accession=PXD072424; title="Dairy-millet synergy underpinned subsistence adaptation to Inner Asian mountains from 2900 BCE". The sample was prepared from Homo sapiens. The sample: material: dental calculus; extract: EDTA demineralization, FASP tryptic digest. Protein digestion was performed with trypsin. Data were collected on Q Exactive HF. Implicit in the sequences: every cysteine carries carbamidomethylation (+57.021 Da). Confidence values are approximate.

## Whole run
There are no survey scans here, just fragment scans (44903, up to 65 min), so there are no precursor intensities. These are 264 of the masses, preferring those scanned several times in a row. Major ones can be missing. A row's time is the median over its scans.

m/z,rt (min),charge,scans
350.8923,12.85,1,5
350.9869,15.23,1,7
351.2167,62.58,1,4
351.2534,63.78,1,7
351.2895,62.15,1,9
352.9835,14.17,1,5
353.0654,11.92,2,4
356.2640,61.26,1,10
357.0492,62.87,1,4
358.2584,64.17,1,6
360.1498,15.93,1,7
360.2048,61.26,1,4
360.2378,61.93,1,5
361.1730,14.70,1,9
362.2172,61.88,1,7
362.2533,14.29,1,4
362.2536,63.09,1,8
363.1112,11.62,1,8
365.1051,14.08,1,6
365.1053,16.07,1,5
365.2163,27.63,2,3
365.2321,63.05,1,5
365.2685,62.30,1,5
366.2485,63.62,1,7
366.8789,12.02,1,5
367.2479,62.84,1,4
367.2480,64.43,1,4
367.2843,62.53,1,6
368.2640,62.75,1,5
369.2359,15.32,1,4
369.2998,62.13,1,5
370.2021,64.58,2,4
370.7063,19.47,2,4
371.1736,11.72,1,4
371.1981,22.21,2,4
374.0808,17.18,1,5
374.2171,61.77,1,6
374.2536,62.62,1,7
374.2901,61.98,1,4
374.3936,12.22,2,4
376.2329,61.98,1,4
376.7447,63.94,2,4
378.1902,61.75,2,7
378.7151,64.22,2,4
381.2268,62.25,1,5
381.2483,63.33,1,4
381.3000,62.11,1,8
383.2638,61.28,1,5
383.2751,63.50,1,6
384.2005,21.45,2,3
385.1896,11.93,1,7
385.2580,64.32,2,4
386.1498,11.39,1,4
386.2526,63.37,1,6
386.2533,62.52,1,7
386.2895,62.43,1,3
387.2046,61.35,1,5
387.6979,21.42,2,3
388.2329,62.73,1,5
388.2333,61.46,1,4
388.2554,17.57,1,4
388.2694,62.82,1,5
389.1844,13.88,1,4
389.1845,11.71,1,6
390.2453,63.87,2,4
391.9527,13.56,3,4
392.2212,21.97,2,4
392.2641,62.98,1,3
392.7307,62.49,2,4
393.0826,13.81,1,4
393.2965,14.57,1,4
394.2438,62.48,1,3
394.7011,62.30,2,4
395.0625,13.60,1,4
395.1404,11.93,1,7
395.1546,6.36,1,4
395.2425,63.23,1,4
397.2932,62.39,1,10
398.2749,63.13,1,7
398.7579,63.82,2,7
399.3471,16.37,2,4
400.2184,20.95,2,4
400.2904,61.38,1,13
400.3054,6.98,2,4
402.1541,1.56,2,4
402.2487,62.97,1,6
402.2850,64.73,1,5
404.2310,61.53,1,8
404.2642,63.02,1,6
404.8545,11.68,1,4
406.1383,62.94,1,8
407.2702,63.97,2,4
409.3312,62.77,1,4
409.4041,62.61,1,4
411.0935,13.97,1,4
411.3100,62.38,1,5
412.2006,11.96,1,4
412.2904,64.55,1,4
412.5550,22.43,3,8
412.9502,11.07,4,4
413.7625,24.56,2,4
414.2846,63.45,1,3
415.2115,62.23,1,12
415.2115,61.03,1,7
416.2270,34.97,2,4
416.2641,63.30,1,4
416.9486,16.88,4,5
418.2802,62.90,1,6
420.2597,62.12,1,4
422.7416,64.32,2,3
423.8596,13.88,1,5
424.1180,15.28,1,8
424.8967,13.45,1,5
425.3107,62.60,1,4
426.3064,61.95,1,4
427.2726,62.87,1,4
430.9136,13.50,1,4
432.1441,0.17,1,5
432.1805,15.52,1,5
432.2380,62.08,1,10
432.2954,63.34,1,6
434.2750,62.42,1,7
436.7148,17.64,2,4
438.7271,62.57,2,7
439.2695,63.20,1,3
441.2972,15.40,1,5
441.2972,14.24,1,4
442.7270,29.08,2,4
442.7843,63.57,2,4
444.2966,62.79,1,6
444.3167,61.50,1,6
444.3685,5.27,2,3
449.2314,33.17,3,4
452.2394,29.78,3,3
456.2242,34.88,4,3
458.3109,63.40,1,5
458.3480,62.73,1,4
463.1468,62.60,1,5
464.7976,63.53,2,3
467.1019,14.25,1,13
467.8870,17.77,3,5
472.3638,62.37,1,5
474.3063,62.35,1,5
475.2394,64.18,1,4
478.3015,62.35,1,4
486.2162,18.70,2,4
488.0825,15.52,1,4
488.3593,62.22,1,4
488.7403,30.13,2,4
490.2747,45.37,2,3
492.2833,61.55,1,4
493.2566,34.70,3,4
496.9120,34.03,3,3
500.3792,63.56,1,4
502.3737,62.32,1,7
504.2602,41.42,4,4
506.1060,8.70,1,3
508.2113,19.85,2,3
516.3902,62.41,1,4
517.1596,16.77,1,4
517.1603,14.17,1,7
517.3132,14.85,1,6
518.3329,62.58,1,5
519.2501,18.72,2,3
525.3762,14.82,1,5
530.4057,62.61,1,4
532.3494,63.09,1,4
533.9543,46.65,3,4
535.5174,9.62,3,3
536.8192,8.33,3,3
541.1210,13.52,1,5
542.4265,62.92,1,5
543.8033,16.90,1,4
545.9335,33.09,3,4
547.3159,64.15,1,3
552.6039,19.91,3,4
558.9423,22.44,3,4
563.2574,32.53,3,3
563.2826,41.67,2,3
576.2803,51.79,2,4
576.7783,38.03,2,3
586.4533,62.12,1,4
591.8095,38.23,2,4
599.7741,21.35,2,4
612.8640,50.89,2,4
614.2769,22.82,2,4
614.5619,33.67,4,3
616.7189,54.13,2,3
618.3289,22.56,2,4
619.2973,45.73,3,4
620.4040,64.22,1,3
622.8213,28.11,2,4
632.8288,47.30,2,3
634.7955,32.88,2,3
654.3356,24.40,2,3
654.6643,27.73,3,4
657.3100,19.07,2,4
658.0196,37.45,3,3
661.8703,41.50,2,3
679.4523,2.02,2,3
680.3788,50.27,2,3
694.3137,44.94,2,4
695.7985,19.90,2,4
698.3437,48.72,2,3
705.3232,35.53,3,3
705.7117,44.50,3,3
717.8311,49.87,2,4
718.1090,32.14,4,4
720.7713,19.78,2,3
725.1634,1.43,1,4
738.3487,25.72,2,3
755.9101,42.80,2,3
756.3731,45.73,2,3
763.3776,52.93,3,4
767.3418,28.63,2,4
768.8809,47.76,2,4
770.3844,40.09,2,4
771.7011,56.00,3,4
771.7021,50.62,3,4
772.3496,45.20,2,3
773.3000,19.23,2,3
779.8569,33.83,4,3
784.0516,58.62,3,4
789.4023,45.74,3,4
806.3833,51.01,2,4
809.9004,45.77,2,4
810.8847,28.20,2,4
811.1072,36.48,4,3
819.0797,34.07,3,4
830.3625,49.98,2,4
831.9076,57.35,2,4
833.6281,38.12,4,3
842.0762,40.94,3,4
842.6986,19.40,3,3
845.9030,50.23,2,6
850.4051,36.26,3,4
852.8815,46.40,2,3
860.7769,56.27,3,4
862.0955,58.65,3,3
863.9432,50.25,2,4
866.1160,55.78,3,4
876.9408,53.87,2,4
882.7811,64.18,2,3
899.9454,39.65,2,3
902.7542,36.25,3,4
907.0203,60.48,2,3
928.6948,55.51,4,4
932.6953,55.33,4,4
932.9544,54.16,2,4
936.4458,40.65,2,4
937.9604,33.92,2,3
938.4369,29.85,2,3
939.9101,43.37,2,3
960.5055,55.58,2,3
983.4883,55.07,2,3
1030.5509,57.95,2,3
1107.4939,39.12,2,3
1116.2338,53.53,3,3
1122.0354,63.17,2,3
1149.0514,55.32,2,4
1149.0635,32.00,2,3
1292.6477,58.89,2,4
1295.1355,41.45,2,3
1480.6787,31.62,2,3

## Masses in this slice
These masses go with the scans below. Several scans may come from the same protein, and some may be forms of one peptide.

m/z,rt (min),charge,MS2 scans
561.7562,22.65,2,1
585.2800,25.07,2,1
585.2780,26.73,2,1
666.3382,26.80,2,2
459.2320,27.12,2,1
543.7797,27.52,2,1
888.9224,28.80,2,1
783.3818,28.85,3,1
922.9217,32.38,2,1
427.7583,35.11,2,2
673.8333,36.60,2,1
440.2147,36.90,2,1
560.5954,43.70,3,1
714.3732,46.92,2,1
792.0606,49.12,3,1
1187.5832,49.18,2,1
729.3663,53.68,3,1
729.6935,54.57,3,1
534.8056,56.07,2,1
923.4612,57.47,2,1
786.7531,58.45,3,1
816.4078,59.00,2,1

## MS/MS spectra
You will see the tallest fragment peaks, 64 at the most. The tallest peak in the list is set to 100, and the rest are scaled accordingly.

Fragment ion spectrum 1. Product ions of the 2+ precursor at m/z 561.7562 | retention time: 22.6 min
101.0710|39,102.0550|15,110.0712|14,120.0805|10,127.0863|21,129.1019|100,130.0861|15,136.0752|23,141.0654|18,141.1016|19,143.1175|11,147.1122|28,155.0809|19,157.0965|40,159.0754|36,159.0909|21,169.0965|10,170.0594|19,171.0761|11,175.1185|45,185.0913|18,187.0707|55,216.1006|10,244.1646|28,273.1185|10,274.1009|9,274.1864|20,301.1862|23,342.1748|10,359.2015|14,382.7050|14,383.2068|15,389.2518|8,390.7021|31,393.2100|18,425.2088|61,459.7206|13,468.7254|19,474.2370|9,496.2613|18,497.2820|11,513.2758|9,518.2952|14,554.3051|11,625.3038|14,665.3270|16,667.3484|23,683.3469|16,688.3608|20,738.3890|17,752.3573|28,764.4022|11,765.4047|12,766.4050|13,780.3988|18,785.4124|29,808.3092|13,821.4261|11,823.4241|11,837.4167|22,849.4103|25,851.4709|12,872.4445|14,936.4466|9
Annotation: imm E (102.0550), a2 (159.0754), y1 (175.1185), b2 (187.0707), b3 (274.1009), y3 (389.2518), y7-CH4SO(2+) (393.2100), y7(2+) (425.2088), y8-H2O(2+) (459.7206), y8(2+) (468.7254), y4 (518.2952), y5 (665.3270), y6-CH4SO (688.3608), y6 (752.3573), y7-CH4SO (785.4124), y7 (849.4103), y8-CH4SO (872.4445), y8 (936.4466)
First choice: GESPSM(ox)ETLR
Chance of being right: 99%
Source protein: Collagen alpha-1(XXII) chain (COL22A1, Q8NFW1)

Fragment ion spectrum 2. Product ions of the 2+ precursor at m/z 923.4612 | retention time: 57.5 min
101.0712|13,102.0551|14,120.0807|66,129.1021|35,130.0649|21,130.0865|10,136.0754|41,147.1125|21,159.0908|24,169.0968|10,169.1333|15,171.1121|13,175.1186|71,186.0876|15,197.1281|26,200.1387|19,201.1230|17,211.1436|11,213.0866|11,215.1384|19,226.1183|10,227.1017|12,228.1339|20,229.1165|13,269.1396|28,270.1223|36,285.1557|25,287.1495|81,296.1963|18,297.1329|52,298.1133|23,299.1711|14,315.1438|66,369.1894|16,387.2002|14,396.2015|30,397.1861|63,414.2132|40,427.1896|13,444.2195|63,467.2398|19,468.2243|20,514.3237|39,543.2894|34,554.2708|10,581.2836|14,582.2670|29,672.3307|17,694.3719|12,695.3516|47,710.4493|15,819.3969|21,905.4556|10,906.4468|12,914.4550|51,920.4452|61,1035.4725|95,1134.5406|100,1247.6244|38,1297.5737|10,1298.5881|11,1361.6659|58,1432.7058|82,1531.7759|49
Annotation: a1 (101.0712), imm E (102.0551), imm F (120.0807), imm W (159.0908), int. VA (171.1121), y1 (175.1186), int. AN (186.0876), int. NL-CO (200.1387), int. EV-CO (201.1230), int. PD (213.0866), int. NL (228.1339), int. EV (229.1165), int. VAN (285.1557), a2 (287.1495), b2-H2O (297.1329), int. ANL (299.1711), b2 (315.1438), y3-H2O (369.1894), y3 (387.2002), b3-H2O (396.2015), b3-NH3 (397.1861), b3 (414.2132), y4-NH3 (427.1896), y4 (444.2195), b4-H2O (467.2398), b4-NH3 (468.2243), y5 (543.2894), b5-H2O (581.2836), b5-NH3 (582.2670), y6 (672.3307), b6-H2O (694.3719), b6-NH3 (695.3516), y7 (819.3969), precursor-H2O(2+) (914.4550), y8 (920.4452), y9 (1035.4725), y10 (1134.5406), y11 (1247.6244), y12 (1361.6659), y13 (1432.7058), y14 (1531.7759)
First choice: QWVANLVDTFEVGPDR
Chance of being right: 99%
Source protein: Collagen alpha-1(XXII) chain (COL22A1, Q8NFW1)

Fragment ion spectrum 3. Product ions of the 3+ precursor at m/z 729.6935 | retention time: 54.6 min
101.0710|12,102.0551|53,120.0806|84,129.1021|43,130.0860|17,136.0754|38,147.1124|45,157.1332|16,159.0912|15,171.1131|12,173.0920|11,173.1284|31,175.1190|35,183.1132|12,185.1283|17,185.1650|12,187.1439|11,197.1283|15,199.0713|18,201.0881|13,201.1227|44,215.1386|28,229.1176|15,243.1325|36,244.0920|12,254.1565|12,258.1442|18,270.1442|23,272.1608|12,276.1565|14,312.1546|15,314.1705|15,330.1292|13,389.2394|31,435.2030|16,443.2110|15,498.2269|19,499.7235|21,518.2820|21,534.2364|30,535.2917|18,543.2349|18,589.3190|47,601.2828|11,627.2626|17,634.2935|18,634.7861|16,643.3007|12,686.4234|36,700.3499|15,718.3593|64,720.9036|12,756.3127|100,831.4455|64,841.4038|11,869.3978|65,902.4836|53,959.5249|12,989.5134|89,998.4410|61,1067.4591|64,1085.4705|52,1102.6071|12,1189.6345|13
Annotation: imm E (102.0551), y1-H2O (129.1021), y1-NH3 (130.0860), y1 (147.1124), int. AI-CO (157.1332), int. EA-CO (173.0920), int. SL-CO (173.1284), int. SL-H2O (183.1132), int. AI (185.1283), int. EA (201.0881), int. SL (201.1227), int. EL-CO (215.1386), int. EL (243.1325), b2 (254.1565), y2-H2O (258.1442), int. LSA (272.1608), y2 (276.1565), int. AIE (314.1705), int. EAE (330.1292), y3 (389.2394), b7(2+) (435.2030), int. IEAE (443.2110), b4 (498.2269), b8(2+) (499.7235), y4 (518.2820), b9-H2O(2+) (534.2364), b9(2+) (543.2349), y5 (589.3190), b11-H2O(2+) (634.2935), b11-NH3(2+) (634.7861), b11(2+) (643.3007), y6-H2O (700.3499), y6 (718.3593), b6 (756.3127), y7 (831.4455), a7 (841.4038), b7 (869.3978), y8 (902.4836), y9 (989.5134), b8 (998.4410), b9-H2O (1067.4591), b9 (1085.4705), y10 (1102.6071), y11 (1189.6345)
First choice: RPEDQ(deam)ELESLSAIEAELEK
Chance of being right: 98%
Source protein: Chromogranin-A (CHGA, P10645)

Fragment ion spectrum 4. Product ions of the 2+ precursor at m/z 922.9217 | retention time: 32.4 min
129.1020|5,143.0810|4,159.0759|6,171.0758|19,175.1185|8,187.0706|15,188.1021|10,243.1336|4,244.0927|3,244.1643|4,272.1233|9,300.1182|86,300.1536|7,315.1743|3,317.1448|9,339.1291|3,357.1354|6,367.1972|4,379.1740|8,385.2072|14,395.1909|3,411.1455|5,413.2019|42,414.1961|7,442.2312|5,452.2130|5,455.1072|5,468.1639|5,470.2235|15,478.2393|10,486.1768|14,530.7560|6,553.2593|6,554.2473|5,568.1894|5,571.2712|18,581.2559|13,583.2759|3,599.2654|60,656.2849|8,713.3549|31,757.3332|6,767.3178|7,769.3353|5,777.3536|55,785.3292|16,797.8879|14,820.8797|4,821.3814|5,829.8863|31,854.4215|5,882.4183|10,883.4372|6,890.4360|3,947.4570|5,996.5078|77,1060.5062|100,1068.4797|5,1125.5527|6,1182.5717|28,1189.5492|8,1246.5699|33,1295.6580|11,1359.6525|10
Annotation: int. P(ox)G-CO (143.0810), a2 (159.0759), int. P(ox)G (171.0758), y1 (175.1185), b2 (187.0706), int. EL (243.1336), a3 (272.1233), b3 (300.1182), int. GEL (300.1536), y3-CH4SO (315.1743), b4-H2O (339.1291), b4 (357.1354), y3 (379.1740), int. P(ox)GEL (413.2019), int. P(ox)GELG (470.2235), y4 (478.2393), b5 (486.1768), y10(2+) (530.7560), a6 (571.2712), b6-H2O (581.2559), b6 (599.2654), b7 (656.2849), y7-CH4SO (713.3549), a8 (757.3332), b8-H2O (767.3178), y7 (777.3536), b8 (785.3292), y16-CH4SO(2+) (797.8879), y16-H2O(2+) (820.8797), y16-H2O(2+) isotope (821.3814), y16(2+) (829.8863), y8 (890.4360), y9 (947.4570), y10-CH4SO (996.5078), y10 (1060.5062), b11 (1068.4797), y11-CH4SO (1125.5527), y12-CH4SO (1182.5717), y11 (1189.5492), y12 (1246.5699), y13-CH4SO (1295.6580), y13 (1359.6525)
First choice: GEP(ox)GELGEP(ox)GLP(ox)GEVGM(ox)R
Chance of being right: 75%
Source protein: Collagen alpha-1(XXII) chain (COL22A1, Q8NFW1), if the peptide is right

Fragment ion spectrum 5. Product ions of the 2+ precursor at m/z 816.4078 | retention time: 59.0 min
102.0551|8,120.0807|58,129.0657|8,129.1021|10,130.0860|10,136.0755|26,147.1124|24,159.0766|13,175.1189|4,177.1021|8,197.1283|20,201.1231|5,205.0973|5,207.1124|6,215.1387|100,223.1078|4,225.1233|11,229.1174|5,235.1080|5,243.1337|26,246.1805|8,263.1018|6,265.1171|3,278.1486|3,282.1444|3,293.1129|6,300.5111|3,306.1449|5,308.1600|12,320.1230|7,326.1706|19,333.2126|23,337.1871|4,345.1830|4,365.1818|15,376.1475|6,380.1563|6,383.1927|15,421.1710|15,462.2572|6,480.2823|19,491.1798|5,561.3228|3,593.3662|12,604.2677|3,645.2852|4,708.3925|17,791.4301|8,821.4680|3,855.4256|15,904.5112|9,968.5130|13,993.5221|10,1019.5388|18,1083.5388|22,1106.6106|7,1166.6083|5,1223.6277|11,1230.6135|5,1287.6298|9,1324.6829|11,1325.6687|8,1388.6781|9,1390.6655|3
Annotation: a1 (102.0551), imm F (120.0807), y1-H2O (129.1021), y1-NH3 (130.0860), y1 (147.1124), int. TG (159.0766), int. GF-CO (177.1021), int. DL-CO (201.1231), int. GF (205.0973), int. FS-CO (207.1124), a2 (215.1387), b2-H2O (225.1233), int. DL (229.1174), int. FS (235.1080), b2 (243.1337), y2 (246.1805), int. FD (263.1018), int. TGF (306.1449), int. GFD (320.1230), b3-H2O (326.1706), y3 (333.2126), b4-H2O (383.1927), int. TGFD (421.1710), y4 (480.2823), int. DLM(ox)D (491.1798), y5 (593.3662), b6-H2O (645.2852), y6 (708.3925), y7-CH4SO (791.4301), y7 (855.4256), y8-CH4SO (904.5112), y8 (968.5130), y9-CH4SO (1019.5388), y9 (1083.5388), y10-CH4SO (1166.6083), y11-CH4SO (1223.6277), y10 (1230.6135), y11 (1287.6298), y12-CH4SO (1324.6829), y12 (1388.6781)
First choice: EITGFDLM(ox)DLFSVK via the M+1 peak
Chance of being right: 99%
Source protein: Collagen alpha-1(XXII) chain (COL22A1, Q8NFW1)

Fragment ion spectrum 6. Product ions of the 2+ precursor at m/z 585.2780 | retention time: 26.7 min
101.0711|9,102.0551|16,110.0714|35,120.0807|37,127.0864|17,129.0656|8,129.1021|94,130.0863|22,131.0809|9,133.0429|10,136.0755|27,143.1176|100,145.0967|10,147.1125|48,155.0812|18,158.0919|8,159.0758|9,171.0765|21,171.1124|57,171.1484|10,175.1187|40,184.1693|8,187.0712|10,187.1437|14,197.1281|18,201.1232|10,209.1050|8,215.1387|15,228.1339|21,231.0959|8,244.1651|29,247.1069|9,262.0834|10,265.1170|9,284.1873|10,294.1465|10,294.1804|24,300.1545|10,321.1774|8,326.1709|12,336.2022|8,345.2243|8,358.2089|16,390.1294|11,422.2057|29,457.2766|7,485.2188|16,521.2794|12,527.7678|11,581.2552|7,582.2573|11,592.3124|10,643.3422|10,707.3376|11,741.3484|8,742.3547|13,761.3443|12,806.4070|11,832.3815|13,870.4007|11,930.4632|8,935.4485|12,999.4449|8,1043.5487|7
Annotation: imm E (102.0551), y1-H2O (129.1021), y1-NH3 (130.0863), imm Y (136.0755), a2 (143.1176), y1 (147.1125), b2 (171.1124), int. AVG (228.1339), y2 (294.1465), b3 (300.1545), y4-CH4SO (358.2089), y4 (422.2057), y5-CH4SO (457.2766), y5 (521.2794), y6 (592.3124), y7-CH4SO (643.3422), y7 (707.3376), y8-CH4SO (806.4070), y8 (870.4007), y9-CH4SO (935.4485), y9 (999.4449)
First choice: AVEYN(deam)AVGAM(ox)K
Chance of being right: 99%
Source protein: Collagen alpha-1(XXII) chain (COL22A1, Q8NFW1)

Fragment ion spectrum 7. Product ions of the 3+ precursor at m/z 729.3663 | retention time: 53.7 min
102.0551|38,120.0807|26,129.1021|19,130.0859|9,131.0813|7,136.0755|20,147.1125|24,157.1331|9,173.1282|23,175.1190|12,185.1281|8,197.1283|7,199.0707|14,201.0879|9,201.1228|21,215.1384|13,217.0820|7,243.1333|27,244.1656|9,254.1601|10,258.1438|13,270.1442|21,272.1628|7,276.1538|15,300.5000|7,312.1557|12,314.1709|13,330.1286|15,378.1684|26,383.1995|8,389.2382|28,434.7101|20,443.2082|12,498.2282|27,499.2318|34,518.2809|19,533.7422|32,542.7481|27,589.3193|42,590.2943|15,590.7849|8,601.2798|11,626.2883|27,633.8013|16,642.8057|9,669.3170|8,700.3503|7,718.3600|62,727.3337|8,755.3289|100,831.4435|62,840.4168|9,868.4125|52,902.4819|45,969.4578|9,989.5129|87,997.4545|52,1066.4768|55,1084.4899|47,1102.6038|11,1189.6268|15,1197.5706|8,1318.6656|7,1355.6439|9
Compared with scan 3, the neutral mass is about 0.98 Da lighter. Shared peaks include scan 3's y4, y5, y6, y7, y8, y9, y10 and y11. Shifted by that mass, divided by the ion's charge: that scan's b6 to 755.3289, b7 to 868.4125, b7(2+) to 434.7101, b8 to 997.4545, b8(2+) to 499.2318.
Annotation: imm E (102.0551), y1-H2O (129.1021), y1-NH3 (130.0859), y1 (147.1125), int. AI-CO (157.1331), int. SL-CO (173.1282), int. AI (185.1281), int. ES-H2O (199.0707), int. EA (201.0879), int. SL (201.1228), int. EL-CO (215.1384), int. ES (217.0820), int. EL (243.1333), b2 (254.1601), y2-H2O (258.1438), y2 (276.1538), int. AIE (314.1709), int. EAE (330.1286), b6(2+) (378.1684), b3 (383.1995), y3 (389.2382), b7(2+) (434.7101), b4 (498.2282), b8(2+) (499.2318), y4 (518.2809), b9-H2O(2+) (533.7422), b9(2+) (542.7481), y5 (589.3193), b5 (626.2883), b11-H2O(2+) (633.8013), b11(2+) (642.8057), b12-H2O(2+) (669.3170), y6-H2O (700.3503), y6 (718.3600), a6 (727.3337), b6 (755.3289), y7 (831.4435), a7 (840.4168), b7 (868.4125), y8 (902.4819), a8 (969.4578), y9 (989.5129), b8 (997.4545), b9-H2O (1066.4768), b9 (1084.4899), y10 (1102.6038), y11 (1189.6268), b10 (1197.5706), y12 (1318.6656), b12 (1355.6439)
First choice: RPEDQELESLSAIEAELEK
Chance of being right: 99%
Source protein: Chromogranin-A (CHGA, P10645)

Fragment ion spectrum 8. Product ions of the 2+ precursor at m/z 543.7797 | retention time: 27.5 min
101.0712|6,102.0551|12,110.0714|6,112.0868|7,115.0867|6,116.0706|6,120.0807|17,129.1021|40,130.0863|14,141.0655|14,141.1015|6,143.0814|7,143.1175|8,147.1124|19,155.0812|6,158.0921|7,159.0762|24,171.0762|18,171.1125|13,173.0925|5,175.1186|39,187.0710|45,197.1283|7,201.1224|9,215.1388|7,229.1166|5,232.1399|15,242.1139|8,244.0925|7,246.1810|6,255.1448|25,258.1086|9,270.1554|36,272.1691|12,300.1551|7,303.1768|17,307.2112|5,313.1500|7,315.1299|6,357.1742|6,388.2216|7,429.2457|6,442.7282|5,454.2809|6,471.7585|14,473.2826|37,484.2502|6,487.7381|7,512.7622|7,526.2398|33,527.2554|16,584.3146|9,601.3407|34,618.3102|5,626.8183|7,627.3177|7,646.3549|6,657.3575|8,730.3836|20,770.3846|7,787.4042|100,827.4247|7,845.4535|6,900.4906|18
Annotation: imm Q (101.0712), imm E (102.0551), imm R-NH3 (112.0868), int. IG-CO (143.1175), y1-NH3 (158.0921), a2 (159.0762), int. IG (171.1125), y1 (175.1186), b2 (187.0710), y2 (232.1399), int. EQ (258.1086), b3 (300.1551), y3 (303.1768), int. GEQ (315.1299), b4 (357.1742), y5 (473.2826), y6-NH3 (584.3146), y6 (601.3407), y7 (730.3836), y8-NH3 (770.3846), y8 (787.4042), y9 (900.4906)
First choice: GEIGEQGLAGR
Chance of being right: 99%
Source protein: Collagen alpha-1(XXII) chain (COL22A1, Q8NFW1)

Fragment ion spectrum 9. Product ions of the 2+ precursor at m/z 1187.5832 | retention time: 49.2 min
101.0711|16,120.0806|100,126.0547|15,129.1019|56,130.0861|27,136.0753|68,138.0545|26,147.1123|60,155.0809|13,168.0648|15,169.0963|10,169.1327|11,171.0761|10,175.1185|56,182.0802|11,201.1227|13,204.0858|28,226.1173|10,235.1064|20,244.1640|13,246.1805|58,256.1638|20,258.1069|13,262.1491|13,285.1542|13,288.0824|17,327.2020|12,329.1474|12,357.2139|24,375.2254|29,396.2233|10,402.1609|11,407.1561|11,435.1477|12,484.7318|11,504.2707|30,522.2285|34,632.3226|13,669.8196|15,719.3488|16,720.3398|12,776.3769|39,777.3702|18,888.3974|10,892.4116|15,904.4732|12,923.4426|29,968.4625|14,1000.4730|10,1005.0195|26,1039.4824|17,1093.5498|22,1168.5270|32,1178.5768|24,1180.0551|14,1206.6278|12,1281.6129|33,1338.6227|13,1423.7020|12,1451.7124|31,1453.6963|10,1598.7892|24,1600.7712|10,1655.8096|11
Annotation: imm Q (101.0711), imm F (120.0806), y1-H2O (129.1019), y1-NH3 (130.0861), imm Y (136.0753), y1 (147.1123), y2 (246.1805), int. QE (258.1069), y3-H2O (357.2139), y3 (375.2254), int. GSQE (402.1609), y4 (504.2707), b4 (522.2285), y5 (632.3226), b12(2+) (669.8196), y6 (719.3488), b6 (720.3398), y7 (776.3769), b8 (892.4116), y8 (923.4426), b18(2+) (1000.4730), y18(2+) (1005.0195), b9 (1039.4824), y10 (1093.5498), b10 (1168.5270), precursor-H2O(2+) (1178.5768), y11 (1206.6278), b11 (1281.6129), b12 (1338.6227), b13 (1451.7124), b14 (1598.7892), b15 (1655.8096)
First choice: YSDRPTTAFELGLFGSQEEVK
Chance of being right: 99%
Source protein: Collagen alpha-1(XXII) chain (COL22A1, Q8NFW1)

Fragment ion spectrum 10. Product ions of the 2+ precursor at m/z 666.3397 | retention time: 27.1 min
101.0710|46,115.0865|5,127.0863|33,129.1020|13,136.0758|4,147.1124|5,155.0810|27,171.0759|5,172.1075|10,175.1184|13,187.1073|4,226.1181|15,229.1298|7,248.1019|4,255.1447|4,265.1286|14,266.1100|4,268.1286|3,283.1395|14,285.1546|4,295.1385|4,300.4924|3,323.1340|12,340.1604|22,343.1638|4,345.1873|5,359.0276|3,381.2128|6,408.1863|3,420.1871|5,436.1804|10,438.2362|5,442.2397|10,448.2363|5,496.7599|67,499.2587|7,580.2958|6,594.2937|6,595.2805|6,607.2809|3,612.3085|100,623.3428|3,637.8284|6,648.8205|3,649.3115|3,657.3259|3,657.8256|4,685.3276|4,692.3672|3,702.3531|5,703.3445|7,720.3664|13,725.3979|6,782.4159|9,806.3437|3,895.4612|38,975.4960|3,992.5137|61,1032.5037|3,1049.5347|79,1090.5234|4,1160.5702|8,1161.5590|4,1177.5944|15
Annotation: imm Q (101.0710), a2 (127.0863), b2 (155.0810), int. P(ox)G (171.0759), y1 (175.1184), int. PQ (226.1181), a3 (255.1447), b3-H2O (265.1286), b3-NH3 (266.1100), int. GPP(ox) (268.1286), b3 (283.1395), b4-NH3 (323.1340), b4 (340.1604), y3 (345.1873), int. PP(ox)GL (381.2128), b5-NH3 (420.1871), y4 (442.2397), y9(2+) (448.2363), y10(2+) (496.7599), y5 (499.2587), y6-NH3 (595.2805), b7 (607.2809), y6 (612.3085), y13(2+) (637.8284), precursor-H2O(2+) (657.3259), precursor-NH3(2+) (657.8256), a8 (692.3672), b8-H2O (702.3531), b8-NH3 (703.3445), b8 (720.3664), y7 (725.3979), y8 (782.4159), y9 (895.4612), y10-NH3 (975.4960), y10 (992.5137), y11-NH3 (1032.5037), y11 (1049.5347), y12-NH3 (1160.5702), y12 (1177.5944)
First choice: GPQGPP(ox)GLP(ox)GPP(ox)GR
Chance of being right: 75%
Source protein: Collagen alpha-1(XXII) chain (COL22A1, Q8NFW1), if the peptide is right

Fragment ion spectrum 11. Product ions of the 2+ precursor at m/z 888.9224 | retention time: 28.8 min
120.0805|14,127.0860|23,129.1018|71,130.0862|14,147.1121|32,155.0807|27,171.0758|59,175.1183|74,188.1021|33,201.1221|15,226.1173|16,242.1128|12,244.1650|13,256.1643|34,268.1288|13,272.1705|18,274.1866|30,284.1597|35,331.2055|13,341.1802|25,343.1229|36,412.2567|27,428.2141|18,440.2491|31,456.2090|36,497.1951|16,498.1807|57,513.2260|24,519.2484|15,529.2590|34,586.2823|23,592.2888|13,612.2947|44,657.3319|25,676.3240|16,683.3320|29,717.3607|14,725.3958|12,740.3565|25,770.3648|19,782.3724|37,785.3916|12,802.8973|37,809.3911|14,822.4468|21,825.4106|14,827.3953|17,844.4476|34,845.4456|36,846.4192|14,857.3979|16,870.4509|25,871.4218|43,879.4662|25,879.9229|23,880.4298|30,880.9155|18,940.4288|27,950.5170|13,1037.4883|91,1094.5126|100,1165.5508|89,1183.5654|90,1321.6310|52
Annotation: y1-H2O (129.1018), y1-NH3 (130.0862), y1 (147.1121), int. AGP (226.1173), int. GPS (242.1128), int. GPP(ox) (268.1288), int. P(ox)GI (284.1597), int. P(ox)GIG (341.1802), b4 (343.1229), a5 (428.2141), int. P(ox)GIGV (440.2491), b5 (456.2090), b6 (513.2260), y11(2+) (519.2484), y5 (529.2590), y6 (586.2823), b7 (612.2947), b8 (683.3320), b9 (740.3565), y8 (770.3648), y18(2+) (802.8973), y9 (827.3953), precursor-H2O(2+) (879.9229), precursor-H2O(2+) isotope (880.4298), y10 (940.4288), y11 (1037.4883), y12 (1094.5126), y13 (1165.5508), y15 (1321.6310)
First choice: GDP(ox)GIGVAGPP(ox)GPSGPP(ox)GDK
Chance of being right: 70%
Source protein: Collagen alpha-1(XXII) chain (COL22A1, Q8NFW1), if the peptide is right

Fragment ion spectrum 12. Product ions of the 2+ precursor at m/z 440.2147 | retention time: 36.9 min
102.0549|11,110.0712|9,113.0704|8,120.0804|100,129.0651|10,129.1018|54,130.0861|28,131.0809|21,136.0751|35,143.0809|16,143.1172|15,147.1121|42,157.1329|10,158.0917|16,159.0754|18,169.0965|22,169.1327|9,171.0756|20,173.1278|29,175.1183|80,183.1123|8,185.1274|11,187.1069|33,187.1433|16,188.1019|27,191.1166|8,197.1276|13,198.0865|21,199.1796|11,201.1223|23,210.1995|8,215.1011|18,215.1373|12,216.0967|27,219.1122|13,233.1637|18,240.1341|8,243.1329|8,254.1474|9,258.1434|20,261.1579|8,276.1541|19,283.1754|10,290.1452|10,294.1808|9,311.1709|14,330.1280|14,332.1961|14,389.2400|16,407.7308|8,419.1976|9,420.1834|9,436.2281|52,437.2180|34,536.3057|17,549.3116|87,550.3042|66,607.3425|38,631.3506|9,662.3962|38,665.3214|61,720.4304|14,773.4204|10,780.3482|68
Annotation: imm F (120.0804), y1-NH3 (158.0917), y1 (175.1183), a2 (187.1069), b2 (215.1011), y2 (290.1452), b3 (330.1280), y3-H2O (419.1976), y3-NH3 (420.1834), y3 (437.2180), y5 (665.3214), y6 (780.3482)
First choice: VN(deam)DLFDR
Chance of being right: 99%
Source protein: Collagen alpha-1(XXII) chain (COL22A1, Q8NFW1)

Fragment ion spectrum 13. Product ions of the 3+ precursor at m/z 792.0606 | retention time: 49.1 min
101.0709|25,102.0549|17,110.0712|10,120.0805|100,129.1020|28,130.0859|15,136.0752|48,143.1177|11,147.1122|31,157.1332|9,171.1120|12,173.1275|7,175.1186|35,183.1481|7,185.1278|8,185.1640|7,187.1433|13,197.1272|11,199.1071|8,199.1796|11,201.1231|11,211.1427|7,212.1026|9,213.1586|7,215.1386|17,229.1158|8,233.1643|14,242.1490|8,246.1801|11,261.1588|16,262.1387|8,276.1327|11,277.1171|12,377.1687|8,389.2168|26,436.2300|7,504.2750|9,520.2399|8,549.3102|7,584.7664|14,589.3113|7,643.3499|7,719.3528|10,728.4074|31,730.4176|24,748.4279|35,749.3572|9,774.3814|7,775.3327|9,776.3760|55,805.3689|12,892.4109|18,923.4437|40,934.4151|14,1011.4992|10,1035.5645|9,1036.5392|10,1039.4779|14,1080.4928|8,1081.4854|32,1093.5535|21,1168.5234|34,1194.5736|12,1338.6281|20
Same neutral mass as scan 9, in a different charge state and at about the same time. Recurring here: that scan's b10, b12, y1, y2, y6, y7, y8 and y10.
Annotation: imm Q (101.0709), imm E (102.0549), imm F (120.0805), y1-H2O (129.1020), y1-NH3 (130.0859), imm Y (136.0752), int. LG-CO (143.1177), y1 (147.1122), int. LG (171.1120), int. PT (199.1071), int. EV-CO (201.1231), int. EV (229.1158), int. LF-CO (233.1643), y2 (246.1801), int. LF (261.1588), int. FE (277.1171), b9(2+) (520.2399), b10(2+) (584.7664), y6 (719.3528), y7 (776.3760), b8 (892.4109), y8 (923.4437), y9 (1036.5392), b9 (1039.4779), y10 (1093.5535), b10 (1168.5234), b12 (1338.6281)
First choice: YSDRPTTAFELGLFGSQEEVK
Chance of being right: 99%
Source protein: Collagen alpha-1(XXII) chain (COL22A1, Q8NFW1)

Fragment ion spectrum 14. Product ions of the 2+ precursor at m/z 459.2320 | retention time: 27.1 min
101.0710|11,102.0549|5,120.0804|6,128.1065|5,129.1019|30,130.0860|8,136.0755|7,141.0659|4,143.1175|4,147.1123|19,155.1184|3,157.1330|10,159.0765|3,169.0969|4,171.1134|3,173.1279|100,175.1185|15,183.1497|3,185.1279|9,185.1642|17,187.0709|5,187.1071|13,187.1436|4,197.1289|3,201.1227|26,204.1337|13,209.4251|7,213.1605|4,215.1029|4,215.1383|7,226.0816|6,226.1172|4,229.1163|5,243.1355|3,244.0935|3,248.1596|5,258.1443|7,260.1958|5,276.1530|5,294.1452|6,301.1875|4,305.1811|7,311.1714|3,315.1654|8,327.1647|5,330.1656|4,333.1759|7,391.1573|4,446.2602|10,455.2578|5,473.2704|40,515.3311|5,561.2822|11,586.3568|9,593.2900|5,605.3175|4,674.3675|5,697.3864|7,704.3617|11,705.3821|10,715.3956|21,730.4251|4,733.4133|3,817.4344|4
Annotation: a1 (102.0549), y1-H2O (129.1019), y1-NH3 (130.0860), y1 (147.1123), y2-NH3 (187.1071), y2 (204.1337), b2-H2O (226.0816), b2 (244.0935), y3-H2O (315.1654), y3 (333.1759), y4 (446.2602), y5 (561.2822), y6 (674.3675)
First choice: ENIDIQ(deam)GK
Chance of being right: 99%
Source protein: Collagen alpha-1(XXII) chain (COL22A1, Q8NFW1)

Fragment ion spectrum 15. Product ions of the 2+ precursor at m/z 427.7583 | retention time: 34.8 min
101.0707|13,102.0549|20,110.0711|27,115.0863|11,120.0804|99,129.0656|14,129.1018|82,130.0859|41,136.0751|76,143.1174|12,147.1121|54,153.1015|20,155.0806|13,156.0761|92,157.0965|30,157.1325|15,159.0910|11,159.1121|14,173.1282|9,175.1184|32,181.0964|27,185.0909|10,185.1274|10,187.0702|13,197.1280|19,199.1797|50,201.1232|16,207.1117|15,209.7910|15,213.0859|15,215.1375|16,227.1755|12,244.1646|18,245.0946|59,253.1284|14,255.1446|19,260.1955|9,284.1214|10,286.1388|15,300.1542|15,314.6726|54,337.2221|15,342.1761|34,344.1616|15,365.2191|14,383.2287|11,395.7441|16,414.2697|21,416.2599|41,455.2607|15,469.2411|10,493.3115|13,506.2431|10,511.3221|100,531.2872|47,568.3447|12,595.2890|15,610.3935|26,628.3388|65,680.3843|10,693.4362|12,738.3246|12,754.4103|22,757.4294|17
Annotation: imm E (102.0549), y1 (175.1184), a2 (199.1797), b2 (227.1755), y6(2+) (314.6726), y5 (531.2872), y6 (628.3388)
First choice: LLPGAVER
Chance of being right: 35%
Close rivals: LLPN(deam)AIGR (prob. 25%)

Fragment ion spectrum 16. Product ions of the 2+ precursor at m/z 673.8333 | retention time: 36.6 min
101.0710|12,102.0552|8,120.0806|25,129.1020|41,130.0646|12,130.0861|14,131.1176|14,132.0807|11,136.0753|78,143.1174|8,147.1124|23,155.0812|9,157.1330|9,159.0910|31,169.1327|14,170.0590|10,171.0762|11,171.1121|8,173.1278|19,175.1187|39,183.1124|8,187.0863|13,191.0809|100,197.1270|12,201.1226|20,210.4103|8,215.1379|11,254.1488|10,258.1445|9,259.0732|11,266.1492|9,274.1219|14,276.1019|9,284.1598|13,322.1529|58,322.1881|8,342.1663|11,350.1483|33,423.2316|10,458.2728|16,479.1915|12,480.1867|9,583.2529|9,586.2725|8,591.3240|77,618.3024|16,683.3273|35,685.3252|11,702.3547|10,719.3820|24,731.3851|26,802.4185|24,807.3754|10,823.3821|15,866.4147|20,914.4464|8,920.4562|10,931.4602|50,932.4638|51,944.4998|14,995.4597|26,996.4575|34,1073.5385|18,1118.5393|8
Annotation: imm E (102.0552), y1 (175.1187), b2 (274.1219), y4 (458.2728), y5 (618.3024), y6 (731.3851), y8 (944.4998), y9 (1073.5385)
First choice: LCENVLCPSVR
Chance of being right: 90%
Source protein: Collagen alpha-1(XXII) chain (COL22A1, Q8NFW1)
Likely co-fragmented peptide: YWEM(ox)QPATFR, 2+, precursor 672.80. Ions: y2 (322.1881), b2 (350.1483), y3 (423.2316), b3 (479.1915), y5 (591.3240), y6 (719.3820), y7 (866.4147), y8 (995.4597)

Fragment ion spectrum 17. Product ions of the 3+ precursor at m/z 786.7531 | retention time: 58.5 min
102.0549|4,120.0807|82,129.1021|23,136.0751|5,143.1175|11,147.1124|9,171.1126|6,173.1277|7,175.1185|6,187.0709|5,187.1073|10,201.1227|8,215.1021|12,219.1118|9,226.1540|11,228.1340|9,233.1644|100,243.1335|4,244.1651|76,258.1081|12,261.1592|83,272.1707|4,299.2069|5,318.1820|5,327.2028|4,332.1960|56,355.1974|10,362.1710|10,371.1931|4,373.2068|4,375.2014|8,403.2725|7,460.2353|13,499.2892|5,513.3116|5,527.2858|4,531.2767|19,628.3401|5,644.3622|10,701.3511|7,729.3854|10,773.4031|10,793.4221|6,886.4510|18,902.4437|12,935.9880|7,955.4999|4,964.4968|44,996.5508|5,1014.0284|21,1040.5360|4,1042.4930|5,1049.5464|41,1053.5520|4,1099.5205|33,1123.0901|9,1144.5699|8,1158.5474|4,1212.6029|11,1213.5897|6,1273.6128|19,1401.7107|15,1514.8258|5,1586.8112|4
Annotation: imm E (102.0549), imm F (120.0807), y1-H2O (129.1021), int. AV-CO (143.1175), y1 (147.1124), int. AV (171.1126), int. GE (187.0709), y3(2+) (187.1073), int. FA (219.1118), y2-H2O (226.1540), int. AVG (228.1340), a2 (233.1644), int. EL (243.1335), y2 (244.1651), int. GEA (258.1081), b2 (261.1592), int. FAV (318.1820), int. AVGV (327.2028), b3 (332.1960), y3-H2O (355.1974), int. GEAL (371.1931), y3 (373.2068), int. FAVG (375.2014), y4 (460.2353), y5 (531.2767), y6 (644.3622), y12(2+) (701.3511), y7 (773.4031), b15(2+) (793.4221), y16(2+) (886.4510), y8 (902.4437), y17(2+) (935.9880), y18(2+) (964.4968), y19(2+) (1014.0284), y20-H2O(2+) (1040.5360), y20(2+) (1049.5464), y21(2+) (1123.0901), y10 (1144.5699), y11 (1273.6128), y12 (1401.7107)
First choice: IFAVGVGEALKEELEEIASEPK
Chance of being right: 99%
Source protein: Collagen alpha-1(XXII) chain (COL22A1, Q8NFW1)

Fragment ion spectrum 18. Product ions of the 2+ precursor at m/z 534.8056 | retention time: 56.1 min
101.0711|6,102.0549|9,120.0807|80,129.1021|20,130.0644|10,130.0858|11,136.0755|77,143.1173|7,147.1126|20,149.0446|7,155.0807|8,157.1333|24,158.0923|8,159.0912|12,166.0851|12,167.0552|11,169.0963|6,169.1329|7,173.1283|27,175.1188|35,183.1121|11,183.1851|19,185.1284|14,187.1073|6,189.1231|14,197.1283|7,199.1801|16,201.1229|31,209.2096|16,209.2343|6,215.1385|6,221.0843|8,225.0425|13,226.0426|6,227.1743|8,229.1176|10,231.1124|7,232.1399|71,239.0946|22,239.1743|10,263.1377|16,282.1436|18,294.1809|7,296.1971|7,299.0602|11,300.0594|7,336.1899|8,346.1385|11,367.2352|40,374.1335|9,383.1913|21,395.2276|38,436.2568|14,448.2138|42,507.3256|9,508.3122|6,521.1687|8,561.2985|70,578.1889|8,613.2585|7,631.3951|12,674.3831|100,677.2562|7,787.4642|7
Annotation: imm Q (101.0711), y1-NH3 (158.0923), y1 (175.1188), a2 (183.1121), y2 (232.1399), b3 (282.1436), a4 (367.2352), b4 (395.2276), y4 (448.2138), b5 (508.3122), y5 (561.2985), y6 (674.3831), y7 (787.4642)
First choice: (pyro)-QVAILLTDGR
Chance of being right: 99%
Source protein: Collagen alpha-1(XXII) chain (COL22A1, Q8NFW1)

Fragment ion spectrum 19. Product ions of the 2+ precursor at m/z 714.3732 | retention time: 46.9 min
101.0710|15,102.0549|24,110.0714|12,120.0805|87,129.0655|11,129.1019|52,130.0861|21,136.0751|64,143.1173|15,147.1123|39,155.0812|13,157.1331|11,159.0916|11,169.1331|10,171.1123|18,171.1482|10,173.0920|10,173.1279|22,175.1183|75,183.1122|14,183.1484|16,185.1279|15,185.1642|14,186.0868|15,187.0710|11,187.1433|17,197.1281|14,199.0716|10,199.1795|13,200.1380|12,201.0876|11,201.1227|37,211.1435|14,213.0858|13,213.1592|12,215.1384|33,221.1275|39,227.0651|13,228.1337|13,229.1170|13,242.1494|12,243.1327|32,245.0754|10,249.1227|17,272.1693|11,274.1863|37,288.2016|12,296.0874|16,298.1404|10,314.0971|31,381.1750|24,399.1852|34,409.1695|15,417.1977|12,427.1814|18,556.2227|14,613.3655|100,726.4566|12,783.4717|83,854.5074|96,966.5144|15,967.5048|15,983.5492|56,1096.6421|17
Annotation: a1 (102.0549), y1 (175.1183), b2-H2O (227.0651), int. AGL (242.1494), b2 (245.0754), y2 (274.1863), b3-H2O (314.0971), b4-H2O (427.1814), b5-H2O (556.2227), y5 (613.3655), y6 (726.4566), y7 (783.4717), y8 (854.5074), y9-NH3 (966.5144), y9 (983.5492), y10 (1096.6421)
First choice: EDSLEAGLPLQ(deam)VR
Chance of being right: 95%
Source protein: Chromogranin-A (CHGA, P10645)

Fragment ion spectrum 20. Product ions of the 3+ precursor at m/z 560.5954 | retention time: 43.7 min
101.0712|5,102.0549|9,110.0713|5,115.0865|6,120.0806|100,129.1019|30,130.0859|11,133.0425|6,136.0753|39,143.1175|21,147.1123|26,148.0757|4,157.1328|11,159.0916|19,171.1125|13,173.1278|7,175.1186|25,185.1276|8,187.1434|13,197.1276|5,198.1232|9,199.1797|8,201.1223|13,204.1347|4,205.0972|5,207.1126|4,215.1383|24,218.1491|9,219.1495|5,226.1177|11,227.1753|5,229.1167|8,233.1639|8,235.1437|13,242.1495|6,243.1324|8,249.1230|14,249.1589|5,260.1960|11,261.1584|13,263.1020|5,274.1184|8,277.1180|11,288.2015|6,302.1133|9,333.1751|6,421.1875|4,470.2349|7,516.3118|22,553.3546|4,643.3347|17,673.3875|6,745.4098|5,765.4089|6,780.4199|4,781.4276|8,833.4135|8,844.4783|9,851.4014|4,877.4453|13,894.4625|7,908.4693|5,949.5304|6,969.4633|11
Annotation: imm E (102.0549), imm H (110.0713), imm F (120.0806), y1-H2O (129.1019), y1-NH3 (130.0859), imm Y (136.0753), y1 (147.1123), imm W (159.0916), y2-NH3 (201.1223), y2 (218.1491), b2 (263.1020), y3 (333.1751), a3 (421.1875), y4 (470.2349), y9 (969.4633)
First choice: FN(deam)WYVDGVEVHN(deam)AK
Chance of being right: 80%
Source protein: Immunoglobulin gamma-1 heavy chain (P0DOX5) (or a close relative), if the peptide is right

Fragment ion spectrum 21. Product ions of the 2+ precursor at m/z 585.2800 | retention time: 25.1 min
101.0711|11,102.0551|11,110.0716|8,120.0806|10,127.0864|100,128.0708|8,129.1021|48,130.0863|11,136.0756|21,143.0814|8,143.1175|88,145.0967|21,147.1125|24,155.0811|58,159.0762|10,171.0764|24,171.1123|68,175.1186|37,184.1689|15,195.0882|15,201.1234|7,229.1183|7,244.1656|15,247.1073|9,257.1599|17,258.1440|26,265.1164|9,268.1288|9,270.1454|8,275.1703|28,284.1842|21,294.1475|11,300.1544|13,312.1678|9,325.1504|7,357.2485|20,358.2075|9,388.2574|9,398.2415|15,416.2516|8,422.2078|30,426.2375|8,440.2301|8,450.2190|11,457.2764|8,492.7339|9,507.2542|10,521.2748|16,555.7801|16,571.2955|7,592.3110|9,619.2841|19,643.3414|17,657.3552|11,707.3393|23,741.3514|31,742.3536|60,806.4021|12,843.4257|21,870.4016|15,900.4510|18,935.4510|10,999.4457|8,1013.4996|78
Same precursor as scan 6, but 2 min earlier. The peaks in common include that scan's y1, y2, y4, y5, y6, y7, y8 and y9.
Annotation: imm E (102.0551), y1-H2O (129.1021), y1-NH3 (130.0863), imm Y (136.0756), a2 (143.1175), y1 (147.1125), b2 (171.1123), y2 (294.1475), b3 (300.1544), y4-CH4SO (358.2075), y4 (422.2078), y5-CH4SO (457.2764), y5 (521.2748), y6 (592.3110), y7-CH4SO (643.3414), y7 (707.3393), y8-CH4SO (806.4021), y8 (870.4016), y9-CH4SO (935.4510), y9 (999.4457)
First choice: AVEYN(deam)AVGAM(ox)K
Chance of being right: 99%
Source protein: Collagen alpha-1(XXII) chain (COL22A1, Q8NFW1)

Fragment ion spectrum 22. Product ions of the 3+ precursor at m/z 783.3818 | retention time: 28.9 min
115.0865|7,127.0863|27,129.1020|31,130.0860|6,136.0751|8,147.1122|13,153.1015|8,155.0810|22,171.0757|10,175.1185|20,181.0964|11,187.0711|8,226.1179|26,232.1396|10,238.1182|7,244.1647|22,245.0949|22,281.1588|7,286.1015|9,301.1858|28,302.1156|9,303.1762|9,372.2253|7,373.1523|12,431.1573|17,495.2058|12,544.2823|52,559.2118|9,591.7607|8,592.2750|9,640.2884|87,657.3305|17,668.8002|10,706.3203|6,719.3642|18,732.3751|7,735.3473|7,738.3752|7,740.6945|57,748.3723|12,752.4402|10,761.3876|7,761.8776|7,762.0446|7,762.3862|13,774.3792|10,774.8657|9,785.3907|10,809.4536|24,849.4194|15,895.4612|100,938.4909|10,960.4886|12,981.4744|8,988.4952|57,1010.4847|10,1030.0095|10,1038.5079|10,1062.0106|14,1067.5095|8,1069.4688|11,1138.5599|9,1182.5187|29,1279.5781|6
Annotation: y1-H2O (129.1020), y1-NH3 (130.0860), y1 (147.1122), b3 (226.1179), y2 (244.1647), y3 (301.1858), int. GPM(ox) (302.1156), b4 (373.1523), int. PM(ox)GE (431.1573), b6 (559.2118), y16(2+) (732.3751), y23(3+) (740.6945), precursor-CH4SO(3+) (762.0446), y9 (809.4536), y19(2+) (895.4612), y10 (938.4909), y21(2+) (988.4952), y22-CH4SO(2+) (1030.0095), y22(2+) (1062.0106)
First choice: AGPM(ox)GEP(ox)GRP(ox)GQGGLEGPSGPIGPK
Chance of being right: 35%
Source protein: Collagen alpha-1(XXII) chain (COL22A1, Q8NFW1), if the peptide is right

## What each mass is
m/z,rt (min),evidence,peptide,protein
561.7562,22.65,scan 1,GESPSM(ox)ETLR,COL22A1
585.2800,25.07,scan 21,AVEYN(deam)AVGAM(ox)K,COL22A1
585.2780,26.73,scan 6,AVEYN(deam)AVGAM(ox)K,COL22A1
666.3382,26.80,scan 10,GPQGPP(ox)GLP(ox)GPP(ox)GR (uncertain),"COL22A1, if the peptide is right"
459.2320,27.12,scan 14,ENIDIQ(deam)GK,COL22A1
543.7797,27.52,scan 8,GEIGEQGLAGR,COL22A1
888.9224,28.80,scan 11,GDP(ox)GIGVAGPP(ox)GPSGPP(ox)GDK (uncertain),"COL22A1, if the peptide is right"
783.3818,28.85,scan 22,AGPM(ox)GEP(ox)GRP(ox)GQGGLEGPSGPIGPK (only a guess),"COL22A1, if the peptide is right"
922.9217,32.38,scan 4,GEP(ox)GELGEP(ox)GLP(ox)GEVGM(ox)R (uncertain),"COL22A1, if the peptide is right"
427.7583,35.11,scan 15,LLPGAVER (only a guess),-
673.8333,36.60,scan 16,LCENVLCPSVR,COL22A1
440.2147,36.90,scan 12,VN(deam)DLFDR,COL22A1
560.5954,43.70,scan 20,FN(deam)WYVDGVEVHN(deam)AK (uncertain),"Immunoglobulin gamma-1 heavy chain (P0DOX5) (or a close relative), if the peptide is right"
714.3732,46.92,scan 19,EDSLEAGLPLQ(deam)VR,CHGA
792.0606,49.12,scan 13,YSDRPTTAFELGLFGSQEEVK,COL22A1
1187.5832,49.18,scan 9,YSDRPTTAFELGLFGSQEEVK,COL22A1
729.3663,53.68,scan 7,RPEDQELESLSAIEAELEK,CHGA
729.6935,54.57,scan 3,RPEDQ(deam)ELESLSAIEAELEK,CHGA
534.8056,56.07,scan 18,(pyro)-QVAILLTDGR,COL22A1
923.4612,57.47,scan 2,QWVANLVDTFEVGPDR,COL22A1
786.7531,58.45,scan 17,IFAVGVGEALKEELEEIASEPK,COL22A1
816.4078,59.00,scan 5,EITGFDLM(ox)DLFSVK via the M+1 peak,COL22A1

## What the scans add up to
- Scans 1, 2, 5, 6, 8, 9, 12, 13, 14, 16, 17, 18 and 21: 11 peptides of Collagen alpha-1(XXII) chain (COL22A1, Q8NFW1). These scans cover residues 59-74, 82-102, 144-153, 172-193, 217-227, 242-255, 334-344, 356-362, 394-401, 786-796 and 1456-1465 of its 1626 residues. Scans 4, 10, 11 and 22 may belong here too.
- Scans 3, 7 and 19: 2 peptides of Chromogranin-A (CHGA, P10645). These scans cover residues 400-412 and 428-446 of its 457 residues.